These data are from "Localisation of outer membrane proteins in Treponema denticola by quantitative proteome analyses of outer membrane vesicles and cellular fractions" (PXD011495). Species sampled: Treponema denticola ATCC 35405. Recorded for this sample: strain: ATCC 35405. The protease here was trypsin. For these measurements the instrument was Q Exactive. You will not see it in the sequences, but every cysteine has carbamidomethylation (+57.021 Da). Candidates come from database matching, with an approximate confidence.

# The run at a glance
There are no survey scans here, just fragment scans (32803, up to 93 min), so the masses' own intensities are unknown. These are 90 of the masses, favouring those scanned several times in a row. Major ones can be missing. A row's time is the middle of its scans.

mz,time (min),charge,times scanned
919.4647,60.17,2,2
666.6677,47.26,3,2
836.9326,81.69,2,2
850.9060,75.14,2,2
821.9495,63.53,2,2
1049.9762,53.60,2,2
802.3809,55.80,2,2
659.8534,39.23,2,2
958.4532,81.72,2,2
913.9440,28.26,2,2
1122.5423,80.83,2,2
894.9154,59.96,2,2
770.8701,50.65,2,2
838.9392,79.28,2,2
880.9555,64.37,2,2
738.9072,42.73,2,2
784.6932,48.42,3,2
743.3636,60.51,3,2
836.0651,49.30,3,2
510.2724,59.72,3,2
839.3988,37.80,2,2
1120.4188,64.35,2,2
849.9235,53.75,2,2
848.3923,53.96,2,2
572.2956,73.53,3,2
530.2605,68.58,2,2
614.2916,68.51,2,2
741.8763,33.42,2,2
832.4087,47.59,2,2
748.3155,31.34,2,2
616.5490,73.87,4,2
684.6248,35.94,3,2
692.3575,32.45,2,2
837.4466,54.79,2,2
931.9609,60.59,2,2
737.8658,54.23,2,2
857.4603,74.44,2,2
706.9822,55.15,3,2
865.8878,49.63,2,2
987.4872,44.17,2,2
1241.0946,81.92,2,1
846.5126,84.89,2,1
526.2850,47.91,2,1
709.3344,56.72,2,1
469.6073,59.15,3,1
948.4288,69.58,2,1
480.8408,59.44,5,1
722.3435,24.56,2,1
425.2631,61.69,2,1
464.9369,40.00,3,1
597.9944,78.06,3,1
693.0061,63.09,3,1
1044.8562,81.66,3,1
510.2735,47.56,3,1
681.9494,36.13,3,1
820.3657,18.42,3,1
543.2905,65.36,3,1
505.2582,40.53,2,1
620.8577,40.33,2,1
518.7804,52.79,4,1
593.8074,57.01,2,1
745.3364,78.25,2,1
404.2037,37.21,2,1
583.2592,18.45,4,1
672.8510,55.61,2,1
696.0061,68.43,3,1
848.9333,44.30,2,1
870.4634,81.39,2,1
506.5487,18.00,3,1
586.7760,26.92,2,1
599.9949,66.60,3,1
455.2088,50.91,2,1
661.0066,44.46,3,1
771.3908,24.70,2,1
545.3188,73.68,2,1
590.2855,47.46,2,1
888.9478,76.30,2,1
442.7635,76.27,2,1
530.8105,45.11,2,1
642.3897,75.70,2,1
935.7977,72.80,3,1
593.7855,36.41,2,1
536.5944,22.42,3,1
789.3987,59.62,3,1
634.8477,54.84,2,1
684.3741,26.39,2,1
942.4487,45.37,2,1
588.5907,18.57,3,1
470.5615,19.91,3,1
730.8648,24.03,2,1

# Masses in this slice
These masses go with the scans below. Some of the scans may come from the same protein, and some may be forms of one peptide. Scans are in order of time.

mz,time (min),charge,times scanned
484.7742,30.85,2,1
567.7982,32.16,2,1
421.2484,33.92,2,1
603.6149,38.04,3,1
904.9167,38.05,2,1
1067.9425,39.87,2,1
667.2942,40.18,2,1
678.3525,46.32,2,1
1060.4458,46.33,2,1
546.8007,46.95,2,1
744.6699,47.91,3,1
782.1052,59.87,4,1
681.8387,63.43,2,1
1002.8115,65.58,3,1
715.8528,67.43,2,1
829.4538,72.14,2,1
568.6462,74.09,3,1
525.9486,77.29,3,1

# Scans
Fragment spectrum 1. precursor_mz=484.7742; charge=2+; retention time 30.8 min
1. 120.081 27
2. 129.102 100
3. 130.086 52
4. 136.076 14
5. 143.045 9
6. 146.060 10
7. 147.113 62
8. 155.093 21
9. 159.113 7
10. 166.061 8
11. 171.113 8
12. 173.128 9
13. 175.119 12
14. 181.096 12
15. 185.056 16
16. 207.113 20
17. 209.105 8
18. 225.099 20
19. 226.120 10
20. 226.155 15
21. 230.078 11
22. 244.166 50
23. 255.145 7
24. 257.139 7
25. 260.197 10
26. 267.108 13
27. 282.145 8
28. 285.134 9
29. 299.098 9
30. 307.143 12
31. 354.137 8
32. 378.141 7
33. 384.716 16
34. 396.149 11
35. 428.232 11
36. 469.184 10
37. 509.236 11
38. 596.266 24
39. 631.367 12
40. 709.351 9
Candidate peptides:
- ISHEELLK (0.99)
Source protein: Uncharacterized protein (TDE_2596, Q73JH9)
Peaks accounted for:
1. 120.081 27 [unassigned]
2. 129.102 100 [y1-H2O]
3. 130.086 52 [y1-NH3]
4. 136.076 14 [unassigned]
5. 143.045 9 [unassigned]
6. 146.060 10 [unassigned]
7. 147.113 62 [y1]
8. 155.093 21 [unassigned]
9. 159.113 7 [unassigned]
10. 166.061 8 [unassigned]
11. 171.113 8 [unassigned]
12. 173.128 9 [a2]
13. 175.119 12 [unassigned]
14. 181.096 12 [unassigned]
15. 185.056 16 [unassigned]
16. 207.113 20 [unassigned]
17. 209.105 8 [unassigned]
18. 225.099 20 [unassigned]
19. 226.120 10 [unassigned]
20. 226.155 15 [unassigned]
21. 230.078 11 [unassigned]
22. 244.166 50 [unassigned]
23. 255.145 7 [unassigned]
24. 257.139 7 [unassigned]
25. 260.197 10 [y2]
26. 267.108 13 [unassigned]
27. 282.145 8 [unassigned]
28. 285.134 9 [unassigned]
29. 299.098 9 [unassigned]
30. 307.143 12 [unassigned]
31. 354.137 8 [unassigned]
32. 378.141 7 [internal HEE-H2O]
33. 384.716 16 [y6++]
34. 396.149 11 [internal HEE]
35. 428.232 11 [y7++]
36. 469.184 10 [unassigned]
37. 509.236 11 [internal HEEL]
38. 596.266 24 [b5]
39. 631.367 12 [y5]
40. 709.351 9 [b6]

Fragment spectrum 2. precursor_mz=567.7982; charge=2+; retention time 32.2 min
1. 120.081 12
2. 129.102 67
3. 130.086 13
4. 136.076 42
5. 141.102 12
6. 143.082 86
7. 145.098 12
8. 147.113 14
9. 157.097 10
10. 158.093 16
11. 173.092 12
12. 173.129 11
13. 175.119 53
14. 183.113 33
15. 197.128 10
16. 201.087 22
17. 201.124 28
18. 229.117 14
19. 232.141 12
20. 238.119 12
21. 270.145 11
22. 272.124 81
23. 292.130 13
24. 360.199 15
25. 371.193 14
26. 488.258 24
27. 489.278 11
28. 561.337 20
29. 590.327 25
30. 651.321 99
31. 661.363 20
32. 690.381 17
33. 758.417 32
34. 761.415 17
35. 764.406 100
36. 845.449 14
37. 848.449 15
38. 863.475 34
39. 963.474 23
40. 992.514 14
Candidate peptides:
- AAEVIYQQGR (0.99)
Source protein: Uncharacterized protein (TDE_2596, Q73JH9)
Peaks accounted for:
1. 120.081 12 [unassigned]
2. 129.102 67 [unassigned]
3. 130.086 13 [unassigned]
4. 136.076 42 [immonium Y]
5. 141.102 12 [unassigned]
6. 143.082 86 [b2]
7. 145.098 12 [unassigned]
8. 147.113 14 [unassigned]
9. 157.097 10 [unassigned]
10. 158.093 16 [y1-NH3]
11. 173.092 12 [internal AE-CO]
12. 173.129 11 [unassigned]
13. 175.119 53 [y1]
14. 183.113 33 [unassigned]
15. 197.128 10 [unassigned]
16. 201.087 22 [internal AE]
17. 201.124 28 [internal EV-CO]
18. 229.117 14 [internal EV]
19. 232.141 12 [y2]
20. 238.119 12 [unassigned]
21. 270.145 11 [unassigned]
22. 272.124 81 [b3]
23. 292.130 13 [internal YQ]
24. 360.199 15 [y3]
25. 371.193 14 [b4]
26. 488.258 24 [y4]
27. 489.278 11 [unassigned]
28. 561.337 20 [unassigned]
29. 590.327 25 [unassigned]
30. 651.321 99 [y5]
31. 661.363 20 [unassigned]
32. 690.381 17 [unassigned]
33. 758.417 32 [unassigned]
34. 761.415 17 [unassigned]
35. 764.406 100 [y6]
36. 845.449 14 [unassigned]
37. 848.449 15 [unassigned]
38. 863.475 34 [y7]
39. 963.474 23 [unassigned]
40. 992.514 14 [y8]

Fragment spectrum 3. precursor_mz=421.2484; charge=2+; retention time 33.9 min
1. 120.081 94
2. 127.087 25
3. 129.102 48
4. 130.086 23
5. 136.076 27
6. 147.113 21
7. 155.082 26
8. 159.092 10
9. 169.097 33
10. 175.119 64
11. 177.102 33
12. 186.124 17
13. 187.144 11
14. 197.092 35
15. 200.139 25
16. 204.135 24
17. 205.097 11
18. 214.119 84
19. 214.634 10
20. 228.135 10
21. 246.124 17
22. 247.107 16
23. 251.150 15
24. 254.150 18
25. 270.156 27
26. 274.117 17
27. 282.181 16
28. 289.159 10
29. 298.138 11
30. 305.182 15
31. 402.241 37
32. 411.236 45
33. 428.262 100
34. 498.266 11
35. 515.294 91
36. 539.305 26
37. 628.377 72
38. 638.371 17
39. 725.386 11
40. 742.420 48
Candidate peptides:
- VNISPGVR (0.99)
Source protein: Sulfatase-modifying factor enzyme-like domain-containing protein (TDE_2269, Q73KE9)
Peaks accounted for:
1. 120.081 94 [unassigned]
2. 127.087 25 [internal PG-CO]
3. 129.102 48 [unassigned]
4. 130.086 23 [unassigned]
5. 136.076 27 [unassigned]
6. 147.113 21 [unassigned]
7. 155.082 26 [internal PG]
8. 159.092 10 [unassigned]
9. 169.097 33 [unassigned]
10. 175.119 64 [y1]
11. 177.102 33 [unassigned]
12. 186.124 17 [a2]
13. 187.144 11 [unassigned]
14. 197.092 35 [b2-NH3]
15. 200.139 25 [internal NI-CO]
16. 204.135 24 [unassigned]
17. 205.097 11 [unassigned]
18. 214.119 84 [b2]
19. 214.634 10 [y4++]
20. 228.135 10 [internal NI]
21. 246.124 17 [unassigned]
22. 247.107 16 [unassigned]
23. 251.150 15 [unassigned]
24. 254.150 18 [internal PGV]
25. 270.156 27 [unassigned]
26. 274.117 17 [unassigned]
27. 282.181 16 [unassigned]
28. 289.159 10 [unassigned]
29. 298.138 11 [unassigned]
30. 305.182 15 [unassigned]
31. 402.241 37 [unassigned]
32. 411.236 45 [y4-NH3]
33. 428.262 100 [y4]
34. 498.266 11 [y5-NH3]
35. 515.294 91 [y5]
36. 539.305 26 [unassigned]
37. 628.377 72 [y6]
38. 638.371 17 [unassigned]
39. 725.386 11 [unassigned]
40. 742.420 48 [y7]

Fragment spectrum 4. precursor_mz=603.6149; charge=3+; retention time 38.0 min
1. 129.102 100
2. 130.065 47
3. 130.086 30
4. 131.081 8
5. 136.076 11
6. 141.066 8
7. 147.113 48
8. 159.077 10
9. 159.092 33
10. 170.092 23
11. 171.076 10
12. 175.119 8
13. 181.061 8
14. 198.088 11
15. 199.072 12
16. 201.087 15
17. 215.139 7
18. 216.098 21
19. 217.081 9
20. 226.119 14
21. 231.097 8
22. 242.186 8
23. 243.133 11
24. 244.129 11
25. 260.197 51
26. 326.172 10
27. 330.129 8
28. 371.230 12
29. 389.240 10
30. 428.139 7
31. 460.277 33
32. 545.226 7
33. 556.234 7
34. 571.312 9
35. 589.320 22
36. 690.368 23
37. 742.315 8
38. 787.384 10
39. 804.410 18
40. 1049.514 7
Candidate peptides:
- GGTDDKWSGTNTEAELK (0.99)
Source protein: Sulfatase-modifying factor enzyme-like domain-containing protein (TDE_2269, Q73KE9)
Peaks accounted for:
1. 129.102 100 [y1-H2O]
2. 130.065 47 [unassigned]
3. 130.086 30 [y1-NH3]
4. 131.081 8 [internal GT-CO]
5. 136.076 11 [unassigned]
6. 141.066 8 [internal GT-H2O]
7. 147.113 48 [y1]
8. 159.077 10 [internal GT]
9. 159.092 33 [immonium W]
10. 170.092 23 [unassigned]
11. 171.076 10 [unassigned]
12. 175.119 8 [unassigned]
13. 181.061 8 [unassigned]
14. 198.088 11 [b3-H2O]
15. 199.072 12 [internal TD-H2O]
16. 201.087 15 [internal EA]
17. 215.139 7 [internal EL-CO]
18. 216.098 21 [b3]
19. 217.081 9 [internal TD]
20. 226.119 14 [unassigned]
21. 231.097 8 [internal TE]
22. 242.186 8 [y2-H2O]
23. 243.133 11 [internal EL]
24. 244.129 11 [internal DK]
25. 260.197 51 [y2]
26. 326.172 10 [unassigned]
27. 330.129 8 [internal EAE]
28. 371.230 12 [y3-H2O]
29. 389.240 10 [y3]
30. 428.139 7 [b5-H2O]
31. 460.277 33 [y4]
32. 545.226 7 [unassigned]
33. 556.234 7 [b6-H2O]
34. 571.312 9 [y5-H2O]
35. 589.320 22 [y5]
36. 690.368 23 [y6]
37. 742.315 8 [b7-H2O]
38. 787.384 10 [y7-NH3]
39. 804.410 18 [y7]
40. 1049.514 7 [y10]

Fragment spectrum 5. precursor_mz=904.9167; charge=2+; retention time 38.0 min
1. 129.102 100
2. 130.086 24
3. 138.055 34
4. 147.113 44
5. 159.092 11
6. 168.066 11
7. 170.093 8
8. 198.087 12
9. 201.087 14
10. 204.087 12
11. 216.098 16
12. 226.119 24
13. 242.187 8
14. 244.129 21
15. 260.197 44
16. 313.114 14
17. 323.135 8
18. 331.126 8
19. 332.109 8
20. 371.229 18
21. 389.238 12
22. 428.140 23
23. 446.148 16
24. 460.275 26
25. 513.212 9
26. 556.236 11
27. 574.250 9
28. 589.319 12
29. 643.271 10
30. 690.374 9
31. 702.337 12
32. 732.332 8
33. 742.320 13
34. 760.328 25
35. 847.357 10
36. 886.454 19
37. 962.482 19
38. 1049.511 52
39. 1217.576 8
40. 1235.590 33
The same neutral mass as scan 4, in a different charge state and at about the same time. The peaks in common include that scan's b3, y1, y2, y3, y4, y5, y6 and y10.
Candidate peptides:
- GGTDDKWSGTNTEAELK (0.99)
Source protein: Sulfatase-modifying factor enzyme-like domain-containing protein (TDE_2269, Q73KE9)
Peaks accounted for:
1. 129.102 100 [y1-H2O]
2. 130.086 24 [y1-NH3]
3. 138.055 34 [unassigned]
4. 147.113 44 [y1]
5. 159.092 11 [immonium W]
6. 168.066 11 [unassigned]
7. 170.093 8 [unassigned]
8. 198.087 12 [b3-H2O]
9. 201.087 14 [internal EA]
10. 204.087 12 [unassigned]
11. 216.098 16 [b3]
12. 226.119 24 [unassigned]
13. 242.187 8 [y2-H2O]
14. 244.129 21 [internal DK]
15. 260.197 44 [y2]
16. 313.114 14 [b4-H2O]
17. 323.135 8 [unassigned]
18. 331.126 8 [b4]
19. 332.109 8 [internal TDD]
20. 371.229 18 [y3-H2O]
21. 389.238 12 [y3]
22. 428.140 23 [b5-H2O]
23. 446.148 16 [b5]
24. 460.275 26 [y4]
25. 513.212 9 [unassigned]
26. 556.236 11 [b6-H2O]
27. 574.250 9 [b6]
28. 589.319 12 [y5]
29. 643.271 10 [unassigned]
30. 690.374 9 [y6]
31. 702.337 12 [unassigned]
32. 732.332 8 [a7]
33. 742.320 13 [b7-H2O]
34. 760.328 25 [b7]
35. 847.357 10 [b8]
36. 886.454 19 [unassigned]
37. 962.482 19 [y9]
38. 1049.511 52 [y10]
39. 1217.576 8 [y11-H2O]
40. 1235.590 33 [y11]

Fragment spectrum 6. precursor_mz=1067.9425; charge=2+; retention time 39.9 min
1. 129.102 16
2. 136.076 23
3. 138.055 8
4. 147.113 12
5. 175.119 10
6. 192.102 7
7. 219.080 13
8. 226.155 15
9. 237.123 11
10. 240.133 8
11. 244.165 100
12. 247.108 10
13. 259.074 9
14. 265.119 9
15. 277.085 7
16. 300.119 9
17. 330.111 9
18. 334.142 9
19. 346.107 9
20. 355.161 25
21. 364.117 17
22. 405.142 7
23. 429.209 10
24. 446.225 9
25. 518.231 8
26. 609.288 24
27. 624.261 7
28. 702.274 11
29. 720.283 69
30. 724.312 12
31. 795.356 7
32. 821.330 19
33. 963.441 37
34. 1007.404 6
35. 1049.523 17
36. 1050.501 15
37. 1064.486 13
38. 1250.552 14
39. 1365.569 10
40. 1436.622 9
Candidate peptides:
- YTSEM(ox)AADGETPAADYSDPK (0.99)
Source protein: Uncharacterized protein (TDE_2596, Q73JH9)
Peaks accounted for:
1. 129.102 16 [y1-H2O]
2. 136.076 23 [immonium Y]
3. 138.055 8 [unassigned]
4. 147.113 12 [y1]
5. 175.119 10 [unassigned]
6. 192.102 7 [unassigned]
7. 219.080 13 [internal M(ox)A]
8. 226.155 15 [y2-H2O]
9. 237.123 11 [a2]
10. 240.133 8 [internal PAA]
11. 244.165 100 [y2]
12. 247.108 10 [b2-H2O]
13. 259.074 9 [internal EM(ox)-H2O]
14. 265.119 9 [b2]
15. 277.085 7 [internal EM(ox)]
16. 300.119 9 [internal SDP]
17. 330.111 9 [unassigned]
18. 334.142 9 [b3-H2O]
19. 346.107 9 [internal SEM(ox)-H2O]
20. 355.161 25 [internal PAAD]
21. 364.117 17 [internal SEM(ox)]
22. 405.142 7 [internal M(ox)AAD]
23. 429.209 10 [unassigned]
24. 446.225 9 [y4]
25. 518.231 8 [unassigned]
26. 609.288 24 [y5]
27. 624.261 7 [unassigned]
28. 702.274 11 [unassigned]
29. 720.283 69 [unassigned]
30. 724.312 12 [y6]
31. 795.356 7 [y7]
32. 821.330 19 [b8-CH4SO]
33. 963.441 37 [y9]
34. 1007.404 6 [unassigned]
35. 1049.523 17 [unassigned]
36. 1050.501 15 [unassigned]
37. 1064.486 13 [y10]
38. 1250.552 14 [y12]
39. 1365.569 10 [y13]
40. 1436.622 9 [y14]

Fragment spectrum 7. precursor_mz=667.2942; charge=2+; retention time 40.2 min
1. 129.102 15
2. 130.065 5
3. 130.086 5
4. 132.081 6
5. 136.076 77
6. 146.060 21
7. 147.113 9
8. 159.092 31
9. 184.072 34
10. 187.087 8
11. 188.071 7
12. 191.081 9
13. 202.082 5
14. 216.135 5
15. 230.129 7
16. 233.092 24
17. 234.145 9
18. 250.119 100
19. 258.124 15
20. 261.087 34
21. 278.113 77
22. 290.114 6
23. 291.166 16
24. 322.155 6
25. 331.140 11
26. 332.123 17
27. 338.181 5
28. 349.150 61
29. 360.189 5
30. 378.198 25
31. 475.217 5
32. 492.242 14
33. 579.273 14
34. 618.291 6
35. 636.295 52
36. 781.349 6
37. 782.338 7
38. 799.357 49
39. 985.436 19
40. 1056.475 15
Candidate peptides:
- NYAWYGSNSGSK (0.99)
Source protein: Sulfatase-modifying factor enzyme-like domain-containing protein (TDE_2269, Q73KE9)
Peaks accounted for:
1. 129.102 15 [y1-H2O]
2. 130.065 5 [unassigned]
3. 130.086 5 [y1-NH3]
4. 132.081 6 [unassigned]
5. 136.076 77 [immonium Y]
6. 146.060 21 [unassigned]
7. 147.113 9 [y1]
8. 159.092 31 [immonium W]
9. 184.072 34 [internal SN-H2O]
10. 187.087 8 [unassigned]
11. 188.071 7 [unassigned]
12. 191.081 9 [unassigned]
13. 202.082 5 [internal SN]
14. 216.135 5 [y2-H2O]
15. 230.129 7 [internal AW-CO]
16. 233.092 24 [unassigned]
17. 234.145 9 [y2]
18. 250.119 100 [a2]
19. 258.124 15 [internal AW]
20. 261.087 34 [b2-NH3]
21. 278.113 77 [b2]
22. 290.114 6 [unassigned]
23. 291.166 16 [y3]
24. 322.155 6 [unassigned]
25. 331.140 11 [b3-H2O]
26. 332.123 17 [b3-NH3]
27. 338.181 5 [unassigned]
28. 349.150 61 [b3]
29. 360.189 5 [y4-H2O]
30. 378.198 25 [y4]
31. 475.217 5 [y5-NH3]
32. 492.242 14 [y5]
33. 579.273 14 [y6]
34. 618.291 6 [unassigned]
35. 636.295 52 [y7]
36. 781.349 6 [y8-H2O]
37. 782.338 7 [y8-NH3]
38. 799.357 49 [y8]
39. 985.436 19 [y9]
40. 1056.475 15 [y10]

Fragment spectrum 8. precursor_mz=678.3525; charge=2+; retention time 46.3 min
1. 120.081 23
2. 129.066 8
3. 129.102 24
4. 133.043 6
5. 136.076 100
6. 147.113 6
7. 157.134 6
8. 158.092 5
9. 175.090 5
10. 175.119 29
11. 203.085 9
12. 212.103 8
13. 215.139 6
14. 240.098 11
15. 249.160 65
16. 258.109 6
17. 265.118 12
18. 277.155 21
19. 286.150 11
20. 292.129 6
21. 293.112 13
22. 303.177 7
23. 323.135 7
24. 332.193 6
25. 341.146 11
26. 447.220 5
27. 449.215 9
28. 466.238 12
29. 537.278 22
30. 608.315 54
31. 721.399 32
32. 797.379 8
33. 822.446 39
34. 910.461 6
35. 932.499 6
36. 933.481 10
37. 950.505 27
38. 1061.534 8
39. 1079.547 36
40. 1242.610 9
Candidate peptides:
- IYEQTIAAYQR (0.99)
Source protein: Uncharacterized protein (TDE_2596, Q73JH9)
Peaks accounted for:
1. 120.081 23 [unassigned]
2. 129.066 8 [unassigned]
3. 129.102 24 [unassigned]
4. 133.043 6 [unassigned]
5. 136.076 100 [immonium Y]
6. 147.113 6 [unassigned]
7. 157.134 6 [unassigned]
8. 158.092 5 [y1-NH3]
9. 175.090 5 [unassigned]
10. 175.119 29 [y1]
11. 203.085 9 [unassigned]
12. 212.103 8 [unassigned]
13. 215.139 6 [internal TI]
14. 240.098 11 [internal EQ-H2O]
15. 249.160 65 [a2]
16. 258.109 6 [internal EQ]
17. 265.118 12 [internal YE-CO]
18. 277.155 21 [b2]
19. 286.150 11 [y2-NH3]
20. 292.129 6 [internal YQ]
21. 293.112 13 [internal YE]
22. 303.177 7 [y2]
23. 323.135 7 [unassigned]
24. 332.193 6 [unassigned]
25. 341.146 11 [unassigned]
26. 447.220 5 [unassigned]
27. 449.215 9 [y3-NH3]
28. 466.238 12 [y3]
29. 537.278 22 [y4]
30. 608.315 54 [y5]
31. 721.399 32 [y6]
32. 797.379 8 [unassigned]
33. 822.446 39 [y7]
34. 910.461 6 [unassigned]
35. 932.499 6 [y8-H2O]
36. 933.481 10 [y8-NH3]
37. 950.505 27 [y8]
38. 1061.534 8 [y9-H2O]
39. 1079.547 36 [y9]
40. 1242.610 9 [y10]

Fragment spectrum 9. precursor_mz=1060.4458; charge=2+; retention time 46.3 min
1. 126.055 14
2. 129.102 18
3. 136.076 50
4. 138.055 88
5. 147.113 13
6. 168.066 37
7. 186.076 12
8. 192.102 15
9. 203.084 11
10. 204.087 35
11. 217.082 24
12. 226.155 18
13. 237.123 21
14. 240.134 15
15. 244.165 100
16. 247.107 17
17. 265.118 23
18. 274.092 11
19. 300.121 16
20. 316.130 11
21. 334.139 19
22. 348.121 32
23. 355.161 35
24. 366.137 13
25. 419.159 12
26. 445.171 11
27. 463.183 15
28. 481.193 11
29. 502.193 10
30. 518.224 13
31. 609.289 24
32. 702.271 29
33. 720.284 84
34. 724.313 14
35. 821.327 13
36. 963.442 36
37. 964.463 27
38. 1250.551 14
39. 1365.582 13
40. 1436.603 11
Candidate peptides:
- YTSEMAADGETPAADYSDPK as its M+1 isotope (0.99)
Source protein: Uncharacterized protein (TDE_2596, Q73JH9)
Peaks accounted for:
1. 126.055 14 [unassigned]
2. 129.102 18 [y1-H2O]
3. 136.076 50 [immonium Y]
4. 138.055 88 [unassigned]
5. 147.113 13 [y1]
6. 168.066 37 [unassigned]
7. 186.076 12 [unassigned]
8. 192.102 15 [unassigned]
9. 203.084 11 [unassigned]
10. 204.087 35 [unassigned]
11. 217.082 24 [unassigned]
12. 226.155 18 [y2-H2O]
13. 237.123 21 [a2]
14. 240.134 15 [internal PAA]
15. 244.165 100 [y2]
16. 247.107 17 [b2-H2O]
17. 265.118 23 [b2]
18. 274.092 11 [unassigned]
19. 300.121 16 [internal SDP]
20. 316.130 11 [unassigned]
21. 334.139 19 [b3-H2O]
22. 348.121 32 [internal SEM]
23. 355.161 35 [internal PAAD]
24. 366.137 13 [unassigned]
25. 419.159 12 [internal SEMA]
26. 445.171 11 [unassigned]
27. 463.183 15 [b4-H2O]
28. 481.193 11 [b4]
29. 502.193 10 [unassigned]
30. 518.224 13 [internal PAADY]
31. 609.289 24 [y5]
32. 702.271 29 [unassigned]
33. 720.284 84 [unassigned]
34. 724.313 14 [y6]
35. 821.327 13 [unassigned]
36. 963.442 36 [y9]
37. 964.463 27 [unassigned]
38. 1250.551 14 [y12]
39. 1365.582 13 [y13]
40. 1436.603 11 [unassigned]

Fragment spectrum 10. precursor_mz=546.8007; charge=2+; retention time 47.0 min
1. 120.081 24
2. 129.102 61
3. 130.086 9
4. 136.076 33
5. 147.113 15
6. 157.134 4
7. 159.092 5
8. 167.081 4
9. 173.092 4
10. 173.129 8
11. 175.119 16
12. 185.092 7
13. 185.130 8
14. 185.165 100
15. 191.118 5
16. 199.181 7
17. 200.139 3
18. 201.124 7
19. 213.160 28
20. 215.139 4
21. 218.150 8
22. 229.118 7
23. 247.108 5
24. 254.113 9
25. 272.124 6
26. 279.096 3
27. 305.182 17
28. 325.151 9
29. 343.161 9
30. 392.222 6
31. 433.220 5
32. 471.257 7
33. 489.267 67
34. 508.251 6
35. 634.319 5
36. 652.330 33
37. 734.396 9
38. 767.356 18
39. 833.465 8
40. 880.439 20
Candidate peptides:
- VIIDYPSSAK (0.99)
Source protein: Uncharacterized protein (TDE_2596, Q73JH9)
Peaks accounted for:
1. 120.081 24 [unassigned]
2. 129.102 61 [y1-H2O]
3. 130.086 9 [y1-NH3]
4. 136.076 33 [immonium Y]
5. 147.113 15 [y1]
6. 157.134 4 [unassigned]
7. 159.092 5 [unassigned]
8. 167.081 4 [internal PS-H2O]
9. 173.092 4 [unassigned]
10. 173.129 8 [unassigned]
11. 175.119 16 [unassigned]
12. 185.092 7 [internal PS]
13. 185.130 8 [unassigned]
14. 185.165 100 [a2]
15. 191.118 5 [unassigned]
16. 199.181 7 [unassigned]
17. 200.139 3 [y2-H2O]
18. 201.124 7 [y2-NH3]
19. 213.160 28 [b2]
20. 215.139 4 [unassigned]
21. 218.150 8 [y2]
22. 229.118 7 [internal ID]
23. 247.108 5 [unassigned]
24. 254.113 9 [internal PSS-H2O]
25. 272.124 6 [internal PSS]
26. 279.096 3 [internal DY]
27. 305.182 17 [y3]
28. 325.151 9 [unassigned]
29. 343.161 9 [internal PSSA]
30. 392.222 6 [unassigned]
31. 433.220 5 [unassigned]
32. 471.257 7 [y5-H2O]
33. 489.267 67 [y5]
34. 508.251 6 [unassigned]
35. 634.319 5 [y6-H2O]
36. 652.330 33 [y6]
37. 734.396 9 [unassigned]
38. 767.356 18 [y7]
39. 833.465 8 [unassigned]
40. 880.439 20 [y8]

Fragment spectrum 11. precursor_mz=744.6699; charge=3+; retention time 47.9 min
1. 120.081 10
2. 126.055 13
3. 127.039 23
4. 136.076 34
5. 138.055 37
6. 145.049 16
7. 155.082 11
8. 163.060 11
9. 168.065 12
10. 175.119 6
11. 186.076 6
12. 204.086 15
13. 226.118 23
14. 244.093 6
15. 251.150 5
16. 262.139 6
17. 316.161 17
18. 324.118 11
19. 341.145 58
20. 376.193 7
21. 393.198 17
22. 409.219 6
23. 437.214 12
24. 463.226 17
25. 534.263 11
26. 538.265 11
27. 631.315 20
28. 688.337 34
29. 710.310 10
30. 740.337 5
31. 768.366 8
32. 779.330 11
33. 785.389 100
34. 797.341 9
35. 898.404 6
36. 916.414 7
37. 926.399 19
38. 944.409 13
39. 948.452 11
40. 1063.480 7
Candidate peptides:
- ADIHTGDSFPQDYPGPASGSGR (0.99)
Source protein: Sulfatase-modifying factor enzyme-like domain-containing protein (TDE_2269, Q73KE9)
Peaks accounted for:
1. 120.081 10 [immonium F]
2. 126.055 13 [unassigned]
3. 127.039 23 [unassigned]
4. 136.076 34 [immonium Y]
5. 138.055 37 [unassigned]
6. 145.049 16 [unassigned]
7. 155.082 11 [internal PG]
8. 163.060 11 [unassigned]
9. 168.065 12 [unassigned]
10. 175.119 6 [y1]
11. 186.076 6 [unassigned]
12. 204.086 15 [unassigned]
13. 226.118 23 [internal PQ]
14. 244.093 6 [internal QD]
15. 251.150 5 [internal IH]
16. 262.139 6 [unassigned]
17. 316.161 17 [y7++]
18. 324.118 11 [unassigned]
19. 341.145 58 [internal PQD]
20. 376.193 7 [y4]
21. 393.198 17 [y9++]
22. 409.219 6 [a4]
23. 437.214 12 [b4]
24. 463.226 17 [y5]
25. 534.263 11 [y6]
26. 538.265 11 [b5]
27. 631.315 20 [y7]
28. 688.337 34 [y8]
29. 710.310 10 [b7]
30. 740.337 5 [unassigned]
31. 768.366 8 [y9-NH3]
32. 779.330 11 [b8-H2O]
33. 785.389 100 [y9]
34. 797.341 9 [b8]
35. 898.404 6 [y18++]
36. 916.414 7 [a9]
37. 926.399 19 [b9-H2O]
38. 944.409 13 [b9]
39. 948.452 11 [y10]
40. 1063.480 7 [y11]

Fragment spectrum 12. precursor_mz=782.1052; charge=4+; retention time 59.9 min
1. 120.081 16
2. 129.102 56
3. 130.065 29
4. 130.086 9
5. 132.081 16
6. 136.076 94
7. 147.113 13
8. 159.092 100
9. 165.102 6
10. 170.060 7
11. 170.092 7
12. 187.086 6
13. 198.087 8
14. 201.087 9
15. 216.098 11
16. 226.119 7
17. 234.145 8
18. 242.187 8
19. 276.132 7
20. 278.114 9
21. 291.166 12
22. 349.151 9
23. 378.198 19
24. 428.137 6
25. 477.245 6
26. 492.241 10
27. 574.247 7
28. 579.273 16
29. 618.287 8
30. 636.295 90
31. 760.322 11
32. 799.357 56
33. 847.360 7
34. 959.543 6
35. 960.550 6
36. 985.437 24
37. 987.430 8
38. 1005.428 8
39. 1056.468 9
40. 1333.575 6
Candidate peptides:
- GGTDDKWSGTNTEAELKNYAWYGSNSGSK as its M+2 isotope (0.98)
Source protein: Sulfatase-modifying factor enzyme-like domain-containing protein (TDE_2269, Q73KE9)
Peaks accounted for:
1. 120.081 16 [unassigned]
2. 129.102 56 [y1-H2O]
3. 130.065 29 [unassigned]
4. 130.086 9 [y1-NH3]
5. 132.081 16 [unassigned]
6. 136.076 94 [immonium Y]
7. 147.113 13 [y1]
8. 159.092 100 [immonium W]
9. 165.102 6 [unassigned]
10. 170.060 7 [unassigned]
11. 170.092 7 [unassigned]
12. 187.086 6 [unassigned]
13. 198.087 8 [b3-H2O]
14. 201.087 9 [internal EA]
15. 216.098 11 [b3]
16. 226.119 7 [unassigned]
17. 234.145 8 [y2]
18. 242.187 8 [internal LK]
19. 276.132 7 [unassigned]
20. 278.114 9 [internal NY]
21. 291.166 12 [y3]
22. 349.151 9 [internal NYA]
23. 378.198 19 [y4]
24. 428.137 6 [b5-H2O]
25. 477.245 6 [internal KNYA]
26. 492.241 10 [y5]
27. 574.247 7 [b6]
28. 579.273 16 [y6]
29. 618.287 8 [y7-H2O]
30. 636.295 90 [y7]
31. 760.322 11 [b7]
32. 799.357 56 [y8]
33. 847.360 7 [b8]
34. 959.543 6 [unassigned]
35. 960.550 6 [unassigned]
36. 985.437 24 [y9]
37. 987.430 8 [unassigned]
38. 1005.428 8 [b10]
39. 1056.468 9 [y10]
40. 1333.575 6 [y12]

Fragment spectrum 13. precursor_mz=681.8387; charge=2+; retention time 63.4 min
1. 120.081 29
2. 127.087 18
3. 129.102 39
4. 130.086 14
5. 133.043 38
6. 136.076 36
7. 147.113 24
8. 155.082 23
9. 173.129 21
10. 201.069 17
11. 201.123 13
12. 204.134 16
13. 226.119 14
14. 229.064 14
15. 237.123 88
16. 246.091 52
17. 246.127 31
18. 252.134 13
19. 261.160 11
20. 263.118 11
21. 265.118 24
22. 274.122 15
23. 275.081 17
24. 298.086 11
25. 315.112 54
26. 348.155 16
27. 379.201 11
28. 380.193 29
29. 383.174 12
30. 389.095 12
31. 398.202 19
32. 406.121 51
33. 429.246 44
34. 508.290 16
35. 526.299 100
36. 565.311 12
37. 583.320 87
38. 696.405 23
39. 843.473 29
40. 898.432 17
Candidate peptides:
- MNCIFLGPPGAGK as its M+1 isotope (0.90)
Peaks accounted for:
1. 120.081 29 [immonium F]
2. 127.087 18 [internal GP-CO]
3. 129.102 39 [y1-H2O]
4. 130.086 14 [y1-NH3]
5. 133.043 38 [immonium C(cam)]
6. 136.076 36 [unassigned]
7. 147.113 24 [y1]
8. 155.082 23 [internal GP]
9. 173.129 21 [unassigned]
10. 201.069 17 [unassigned]
11. 201.123 13 [unassigned]
12. 204.134 16 [y2]
13. 226.119 14 [internal PGA]
14. 229.064 14 [b2-NH3]
15. 237.123 88 [unassigned]
16. 246.091 52 [b2]
17. 246.127 31 [internal CI-CO]
18. 252.134 13 [internal GPP]
19. 261.160 11 [internal IF]
20. 263.118 11 [unassigned]
21. 265.118 24 [unassigned]
22. 274.122 15 [internal CI]
23. 275.081 17 [internal NC]
24. 298.086 11 [unassigned]
25. 315.112 54 [unassigned]
26. 348.155 16 [unassigned]
27. 379.201 11 [unassigned]
28. 380.193 29 [internal PPGAG]
29. 383.174 12 [unassigned]
30. 389.095 12 [b3-NH3]
31. 398.202 19 [unassigned]
32. 406.121 51 [b3]
33. 429.246 44 [y5]
34. 508.290 16 [unassigned]
35. 526.299 100 [y6]
36. 565.311 12 [unassigned]
37. 583.320 87 [y7]
38. 696.405 23 [y8]
39. 843.473 29 [y9]
40. 898.432 17 [unassigned]

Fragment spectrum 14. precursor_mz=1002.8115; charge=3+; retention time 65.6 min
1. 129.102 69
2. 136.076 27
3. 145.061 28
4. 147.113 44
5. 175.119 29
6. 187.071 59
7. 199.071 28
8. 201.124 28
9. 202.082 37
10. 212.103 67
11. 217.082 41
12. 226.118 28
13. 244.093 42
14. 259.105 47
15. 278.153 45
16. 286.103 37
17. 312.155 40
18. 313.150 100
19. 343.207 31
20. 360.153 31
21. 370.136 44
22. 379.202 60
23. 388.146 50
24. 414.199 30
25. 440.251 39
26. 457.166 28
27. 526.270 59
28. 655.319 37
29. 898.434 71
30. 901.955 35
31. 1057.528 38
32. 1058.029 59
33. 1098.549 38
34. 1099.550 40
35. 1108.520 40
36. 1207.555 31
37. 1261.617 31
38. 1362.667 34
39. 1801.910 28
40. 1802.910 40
Candidate peptides:
- SGGGESSEVTPNTPVDKTYTVGSVEFTMK as its M+2 isotope (0.99)
Source protein: Sulfatase-modifying factor enzyme-like domain-containing protein (TDE_2269, Q73KE9)
Peaks accounted for:
1. 129.102 69 [y1-H2O]
2. 136.076 27 [immonium Y]
3. 145.061 28 [b2]
4. 147.113 44 [y1]
5. 175.119 29 [unassigned]
6. 187.071 59 [internal GE]
7. 199.071 28 [internal ES-H2O]
8. 201.124 28 [internal VT]
9. 202.082 37 [b3]
10. 212.103 67 [internal PN]
11. 217.082 41 [internal ES]
12. 226.118 28 [unassigned]
13. 244.093 42 [internal GGE]
14. 259.105 47 [b4]
15. 278.153 45 [y2]
16. 286.103 37 [unassigned]
17. 312.155 40 [internal PVD]
18. 313.150 100 [internal TPN]
19. 343.207 31 [unassigned]
20. 360.153 31 [a5]
21. 370.136 44 [b5-H2O]
22. 379.202 60 [y3]
23. 388.146 50 [b5]
24. 414.199 30 [internal TPNT]
25. 440.251 39 [internal PVDK]
26. 457.166 28 [b6-H2O]
27. 526.270 59 [y4]
28. 655.319 37 [unassigned]
29. 898.434 71 [y8]
30. 901.955 35 [unassigned]
31. 1057.528 38 [y19++]
32. 1058.029 59 [y19++ isotope]
33. 1098.549 38 [y10]
34. 1099.550 40 [y10 isotope]
35. 1108.520 40 [unassigned]
36. 1207.555 31 [unassigned]
37. 1261.617 31 [y11]
38. 1362.667 34 [y12]
39. 1801.910 28 [y16]
40. 1802.910 40 [y16 isotope]

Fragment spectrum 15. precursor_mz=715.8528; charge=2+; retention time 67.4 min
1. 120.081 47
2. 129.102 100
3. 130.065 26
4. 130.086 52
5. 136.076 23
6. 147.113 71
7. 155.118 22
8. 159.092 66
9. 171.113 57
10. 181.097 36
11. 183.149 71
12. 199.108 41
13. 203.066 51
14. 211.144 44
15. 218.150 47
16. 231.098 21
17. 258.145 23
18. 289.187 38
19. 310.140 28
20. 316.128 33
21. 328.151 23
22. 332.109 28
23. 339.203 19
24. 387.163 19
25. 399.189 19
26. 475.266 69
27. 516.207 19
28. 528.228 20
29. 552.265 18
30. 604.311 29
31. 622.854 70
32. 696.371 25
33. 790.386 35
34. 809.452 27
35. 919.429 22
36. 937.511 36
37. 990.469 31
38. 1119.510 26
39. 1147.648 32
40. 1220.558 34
Candidate peptides:
- LPTEAEWEWAAK (0.99)
Source protein: Sulfatase-modifying factor enzyme-like domain-containing protein (TDE_2269, Q73KE9)
Peaks accounted for:
1. 120.081 47 [unassigned]
2. 129.102 100 [y1-H2O]
3. 130.065 26 [unassigned]
4. 130.086 52 [y1-NH3]
5. 136.076 23 [unassigned]
6. 147.113 71 [y1]
7. 155.118 22 [unassigned]
8. 159.092 66 [immonium W]
9. 171.113 57 [internal PT-CO]
10. 181.097 36 [internal PT-H2O]
11. 183.149 71 [a2]
12. 199.108 41 [internal PT]
13. 203.066 51 [unassigned]
14. 211.144 44 [b2]
15. 218.150 47 [y2]
16. 231.098 21 [internal TE]
17. 258.145 23 [unassigned]
18. 289.187 38 [y3]
19. 310.140 28 [internal PTE-H2O]
20. 316.128 33 [internal EW]
21. 328.151 23 [internal PTE]
22. 332.109 28 [unassigned]
23. 339.203 19 [unassigned]
24. 387.163 19 [unassigned]
25. 399.189 19 [internal PTEA]
26. 475.266 69 [y4]
27. 516.207 19 [internal EAEW]
28. 528.228 20 [internal PTEAE]
29. 552.265 18 [unassigned]
30. 604.311 29 [y5]
31. 622.854 70 [unassigned]
32. 696.371 25 [unassigned]
33. 790.386 35 [y6]
34. 809.452 27 [unassigned]
35. 919.429 22 [y7]
36. 937.511 36 [unassigned]
37. 990.469 31 [y8]
38. 1119.510 26 [y9]
39. 1147.648 32 [unassigned]
40. 1220.558 34 [y10]
Probable co-eluting peptide: VSPPIQLTVTYGR, charge 2, m/z 715.90; its peaks: y6 696.371, y7 809.452, y8 937.511, y10 1147.648

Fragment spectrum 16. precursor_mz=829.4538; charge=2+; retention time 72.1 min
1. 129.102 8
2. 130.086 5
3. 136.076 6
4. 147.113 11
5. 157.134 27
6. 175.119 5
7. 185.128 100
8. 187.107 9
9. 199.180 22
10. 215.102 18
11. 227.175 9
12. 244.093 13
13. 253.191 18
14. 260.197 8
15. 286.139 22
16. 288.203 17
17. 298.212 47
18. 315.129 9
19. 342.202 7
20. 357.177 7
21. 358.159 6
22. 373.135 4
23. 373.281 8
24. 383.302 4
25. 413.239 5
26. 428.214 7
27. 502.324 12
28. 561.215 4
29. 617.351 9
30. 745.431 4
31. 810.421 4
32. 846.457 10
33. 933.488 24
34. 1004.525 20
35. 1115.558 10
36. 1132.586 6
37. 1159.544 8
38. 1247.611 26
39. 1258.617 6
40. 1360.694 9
Candidate peptides:
- IALIDQASTQDELLK (0.99)
Source protein: Uncharacterized protein (TDE_2596, Q73JH9)
Peaks accounted for:
1. 129.102 8 [y1-H2O]
2. 130.086 5 [y1-NH3]
3. 136.076 6 [unassigned]
4. 147.113 11 [y1]
5. 157.134 27 [a2]
6. 175.119 5 [unassigned]
7. 185.128 100 [b2]
8. 187.107 9 [unassigned]
9. 199.180 22 [internal LI-CO]
10. 215.102 18 [unassigned]
11. 227.175 9 [internal LI]
12. 244.093 13 [internal DQ]
13. 253.191 18 [unassigned]
14. 260.197 8 [y2]
15. 286.139 22 [unassigned]
16. 288.203 17 [unassigned]
17. 298.212 47 [b3]
18. 315.129 9 [internal DQA]
19. 342.202 7 [internal LID]
20. 357.177 7 [internal IDQ]
21. 358.159 6 [internal DEL]
22. 373.135 4 [internal QDE]
23. 373.281 8 [y3]
24. 383.302 4 [unassigned]
25. 413.239 5 [internal ALID]
26. 428.214 7 [internal IDQA]
27. 502.324 12 [y4]
28. 561.215 4 [unassigned]
29. 617.351 9 [y5]
30. 745.431 4 [unassigned]
31. 810.421 4 [unassigned]
32. 846.457 10 [y7]
33. 933.488 24 [y8]
34. 1004.525 20 [y9]
35. 1115.558 10 [y10-NH3]
36. 1132.586 6 [y10]
37. 1159.544 8 [unassigned]
38. 1247.611 26 [y11]
39. 1258.617 6 [unassigned]
40. 1360.694 9 [y12]

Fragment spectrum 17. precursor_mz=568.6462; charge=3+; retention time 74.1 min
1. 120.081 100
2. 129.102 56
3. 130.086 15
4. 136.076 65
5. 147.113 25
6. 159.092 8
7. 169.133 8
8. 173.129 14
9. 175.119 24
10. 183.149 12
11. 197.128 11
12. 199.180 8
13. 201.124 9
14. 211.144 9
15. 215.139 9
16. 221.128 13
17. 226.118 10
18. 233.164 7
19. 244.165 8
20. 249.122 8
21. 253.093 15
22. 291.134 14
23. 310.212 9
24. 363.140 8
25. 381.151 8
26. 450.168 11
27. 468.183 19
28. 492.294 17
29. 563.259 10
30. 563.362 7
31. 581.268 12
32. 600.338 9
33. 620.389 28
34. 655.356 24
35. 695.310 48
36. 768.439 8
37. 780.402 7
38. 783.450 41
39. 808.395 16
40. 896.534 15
Candidate peptides:
- HDQSINILYGFLRK (0.99)
Source protein: Uncharacterized protein (TDE_2596, Q73JH9)
Peaks accounted for:
1. 120.081 100 [immonium F]
2. 129.102 56 [y1-H2O]
3. 130.086 15 [y1-NH3]
4. 136.076 65 [immonium Y]
5. 147.113 25 [y1]
6. 159.092 8 [unassigned]
7. 169.133 8 [unassigned]
8. 173.129 14 [internal SI-CO]
9. 175.119 24 [unassigned]
10. 183.149 12 [unassigned]
11. 197.128 11 [unassigned]
12. 199.180 8 [unassigned]
13. 201.124 9 [internal SI]
14. 211.144 9 [unassigned]
15. 215.139 9 [unassigned]
16. 221.128 13 [unassigned]
17. 226.118 10 [unassigned]
18. 233.164 7 [unassigned]
19. 244.165 8 [unassigned]
20. 249.122 8 [unassigned]
21. 253.093 15 [b2]
22. 291.134 14 [b5++]
23. 310.212 9 [unassigned]
24. 363.140 8 [b3-H2O]
25. 381.151 8 [b3]
26. 450.168 11 [b4-H2O]
27. 468.183 19 [b4]
28. 492.294 17 [unassigned]
29. 563.259 10 [b5-H2O]
30. 563.362 7 [y4]
31. 581.268 12 [b5]
32. 600.338 9 [unassigned]
33. 620.389 28 [y5]
34. 655.356 24 [unassigned]
35. 695.310 48 [b6]
36. 768.439 8 [unassigned]
37. 780.402 7 [a7]
38. 783.450 41 [y6]
39. 808.395 16 [b7]
40. 896.534 15 [y7]

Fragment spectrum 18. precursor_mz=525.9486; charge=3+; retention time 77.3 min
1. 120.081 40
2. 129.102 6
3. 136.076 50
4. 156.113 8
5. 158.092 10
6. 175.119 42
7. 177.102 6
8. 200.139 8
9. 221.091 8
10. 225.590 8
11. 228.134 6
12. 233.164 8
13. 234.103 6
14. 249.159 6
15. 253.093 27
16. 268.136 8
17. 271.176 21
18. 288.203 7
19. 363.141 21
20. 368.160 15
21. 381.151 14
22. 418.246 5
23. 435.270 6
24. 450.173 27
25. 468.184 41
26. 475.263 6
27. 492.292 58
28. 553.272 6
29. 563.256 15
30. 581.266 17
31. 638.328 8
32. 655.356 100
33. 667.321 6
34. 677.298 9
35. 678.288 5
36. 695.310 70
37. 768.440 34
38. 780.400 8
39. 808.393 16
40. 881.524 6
Compared with scan 17, the neutral mass is about 128.09 Da lighter. Shared peaks include scan 17's b2, b3, b4, b5, b6 and b7. Shifted by that mass: scan 17's y4 to 435.270 (y3 here), y5 to 492.292 (y4 here), y6 to 655.356 (y5 here), y7 to 768.440 (y6 here).
Candidate peptides:
- HDQSINILYGFLR (0.99)
Source protein: Uncharacterized protein (TDE_2596, Q73JH9)
Peaks accounted for:
1. 120.081 40 [immonium F]
2. 129.102 6 [unassigned]
3. 136.076 50 [immonium Y]
4. 156.113 8 [unassigned]
5. 158.092 10 [y1-NH3]
6. 175.119 42 [y1]
7. 177.102 6 [unassigned]
8. 200.139 8 [internal IN-CO]
9. 221.091 8 [internal YG]
10. 225.590 8 [b4-H2O++]
11. 228.134 6 [internal IN]
12. 233.164 8 [unassigned]
13. 234.103 6 [unassigned]
14. 249.159 6 [unassigned]
15. 253.093 27 [b2]
16. 268.136 8 [unassigned]
17. 271.176 21 [y2-NH3]
18. 288.203 7 [y2]
19. 363.141 21 [b3-H2O]
20. 368.160 15 [internal YGF]
21. 381.151 14 [b3]
22. 418.246 5 [y3-NH3]
23. 435.270 6 [y3]
24. 450.173 27 [b4-H2O]
25. 468.184 41 [b4]
26. 475.263 6 [y4-NH3]
27. 492.292 58 [y4]
28. 553.272 6 [a5]
29. 563.256 15 [b5-H2O]
30. 581.266 17 [b5]
31. 638.328 8 [y5-NH3]
32. 655.356 100 [y5]
33. 667.321 6 [unassigned]
34. 677.298 9 [b6-H2O]
35. 678.288 5 [b6-NH3]
36. 695.310 70 [b6]
37. 768.440 34 [y6]
38. 780.400 8 [a7]
39. 808.393 16 [b7]
40. 881.524 6 [y7]

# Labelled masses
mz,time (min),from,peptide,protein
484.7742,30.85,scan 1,ISHEELLK,Uncharacterized protein (Q73JH9)
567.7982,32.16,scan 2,AAEVIYQQGR,Uncharacterized protein (Q73JH9)
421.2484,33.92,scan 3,VNISPGVR,Sulfatase-modifying factor enzyme-like domain-containing protein (Q73KE9)
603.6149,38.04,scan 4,GGTDDKWSGTNTEAELK,Sulfatase-modifying factor enzyme-like domain-containing protein (Q73KE9)
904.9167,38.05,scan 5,GGTDDKWSGTNTEAELK,Sulfatase-modifying factor enzyme-like domain-containing protein (Q73KE9)
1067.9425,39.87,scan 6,YTSEM(ox)AADGETPAADYSDPK,Uncharacterized protein (Q73JH9)
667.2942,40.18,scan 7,NYAWYGSNSGSK,Sulfatase-modifying factor enzyme-like domain-containing protein (Q73KE9)
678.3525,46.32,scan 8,IYEQTIAAYQR,Uncharacterized protein (Q73JH9)
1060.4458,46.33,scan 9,YTSEMAADGETPAADYSDPK as its M+1 isotope,Uncharacterized protein (Q73JH9)
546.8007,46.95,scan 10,VIIDYPSSAK,Uncharacterized protein (Q73JH9)
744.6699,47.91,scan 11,ADIHTGDSFPQDYPGPASGSGR,Sulfatase-modifying factor enzyme-like domain-containing protein (Q73KE9)
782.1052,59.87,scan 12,GGTDDKWSGTNTEAELKNYAWYGSNSGSK as its M+2 isotope,Sulfatase-modifying factor enzyme-like domain-containing protein (Q73KE9)
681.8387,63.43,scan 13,MNCIFLGPPGAGK as its M+1 isotope,-
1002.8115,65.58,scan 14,SGGGESSEVTPNTPVDKTYTVGSVEFTMK as its M+2 isotope,Sulfatase-modifying factor enzyme-like domain-containing protein (Q73KE9)
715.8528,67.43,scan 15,LPTEAEWEWAAK,Sulfatase-modifying factor enzyme-like domain-containing protein (Q73KE9)
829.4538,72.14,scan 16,IALIDQASTQDELLK,Uncharacterized protein (Q73JH9)
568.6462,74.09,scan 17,HDQSINILYGFLRK,Uncharacterized protein (Q73JH9)
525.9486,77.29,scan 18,HDQSINILYGFLR,Uncharacterized protein (Q73JH9)

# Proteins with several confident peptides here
- Scans 1, 2, 6, 8, 9, 10, 16, 17 and 18: 8 peptides of Uncharacterized protein (TDE_2596, Q73JH9). These scans cover residues 92-101, 109-122, 156-165, 173-187, 191-198, 209-219 and 272-291 of its 320 residues.
- Scans 3, 4, 5, 7, 11, 12, 14 and 15: 7 peptides of Sulfatase-modifying factor enzyme-like domain-containing protein (TDE_2269, Q73KE9). These scans cover residues 40-68, 199-239, 269-290 and 310-317 of its 329 residues.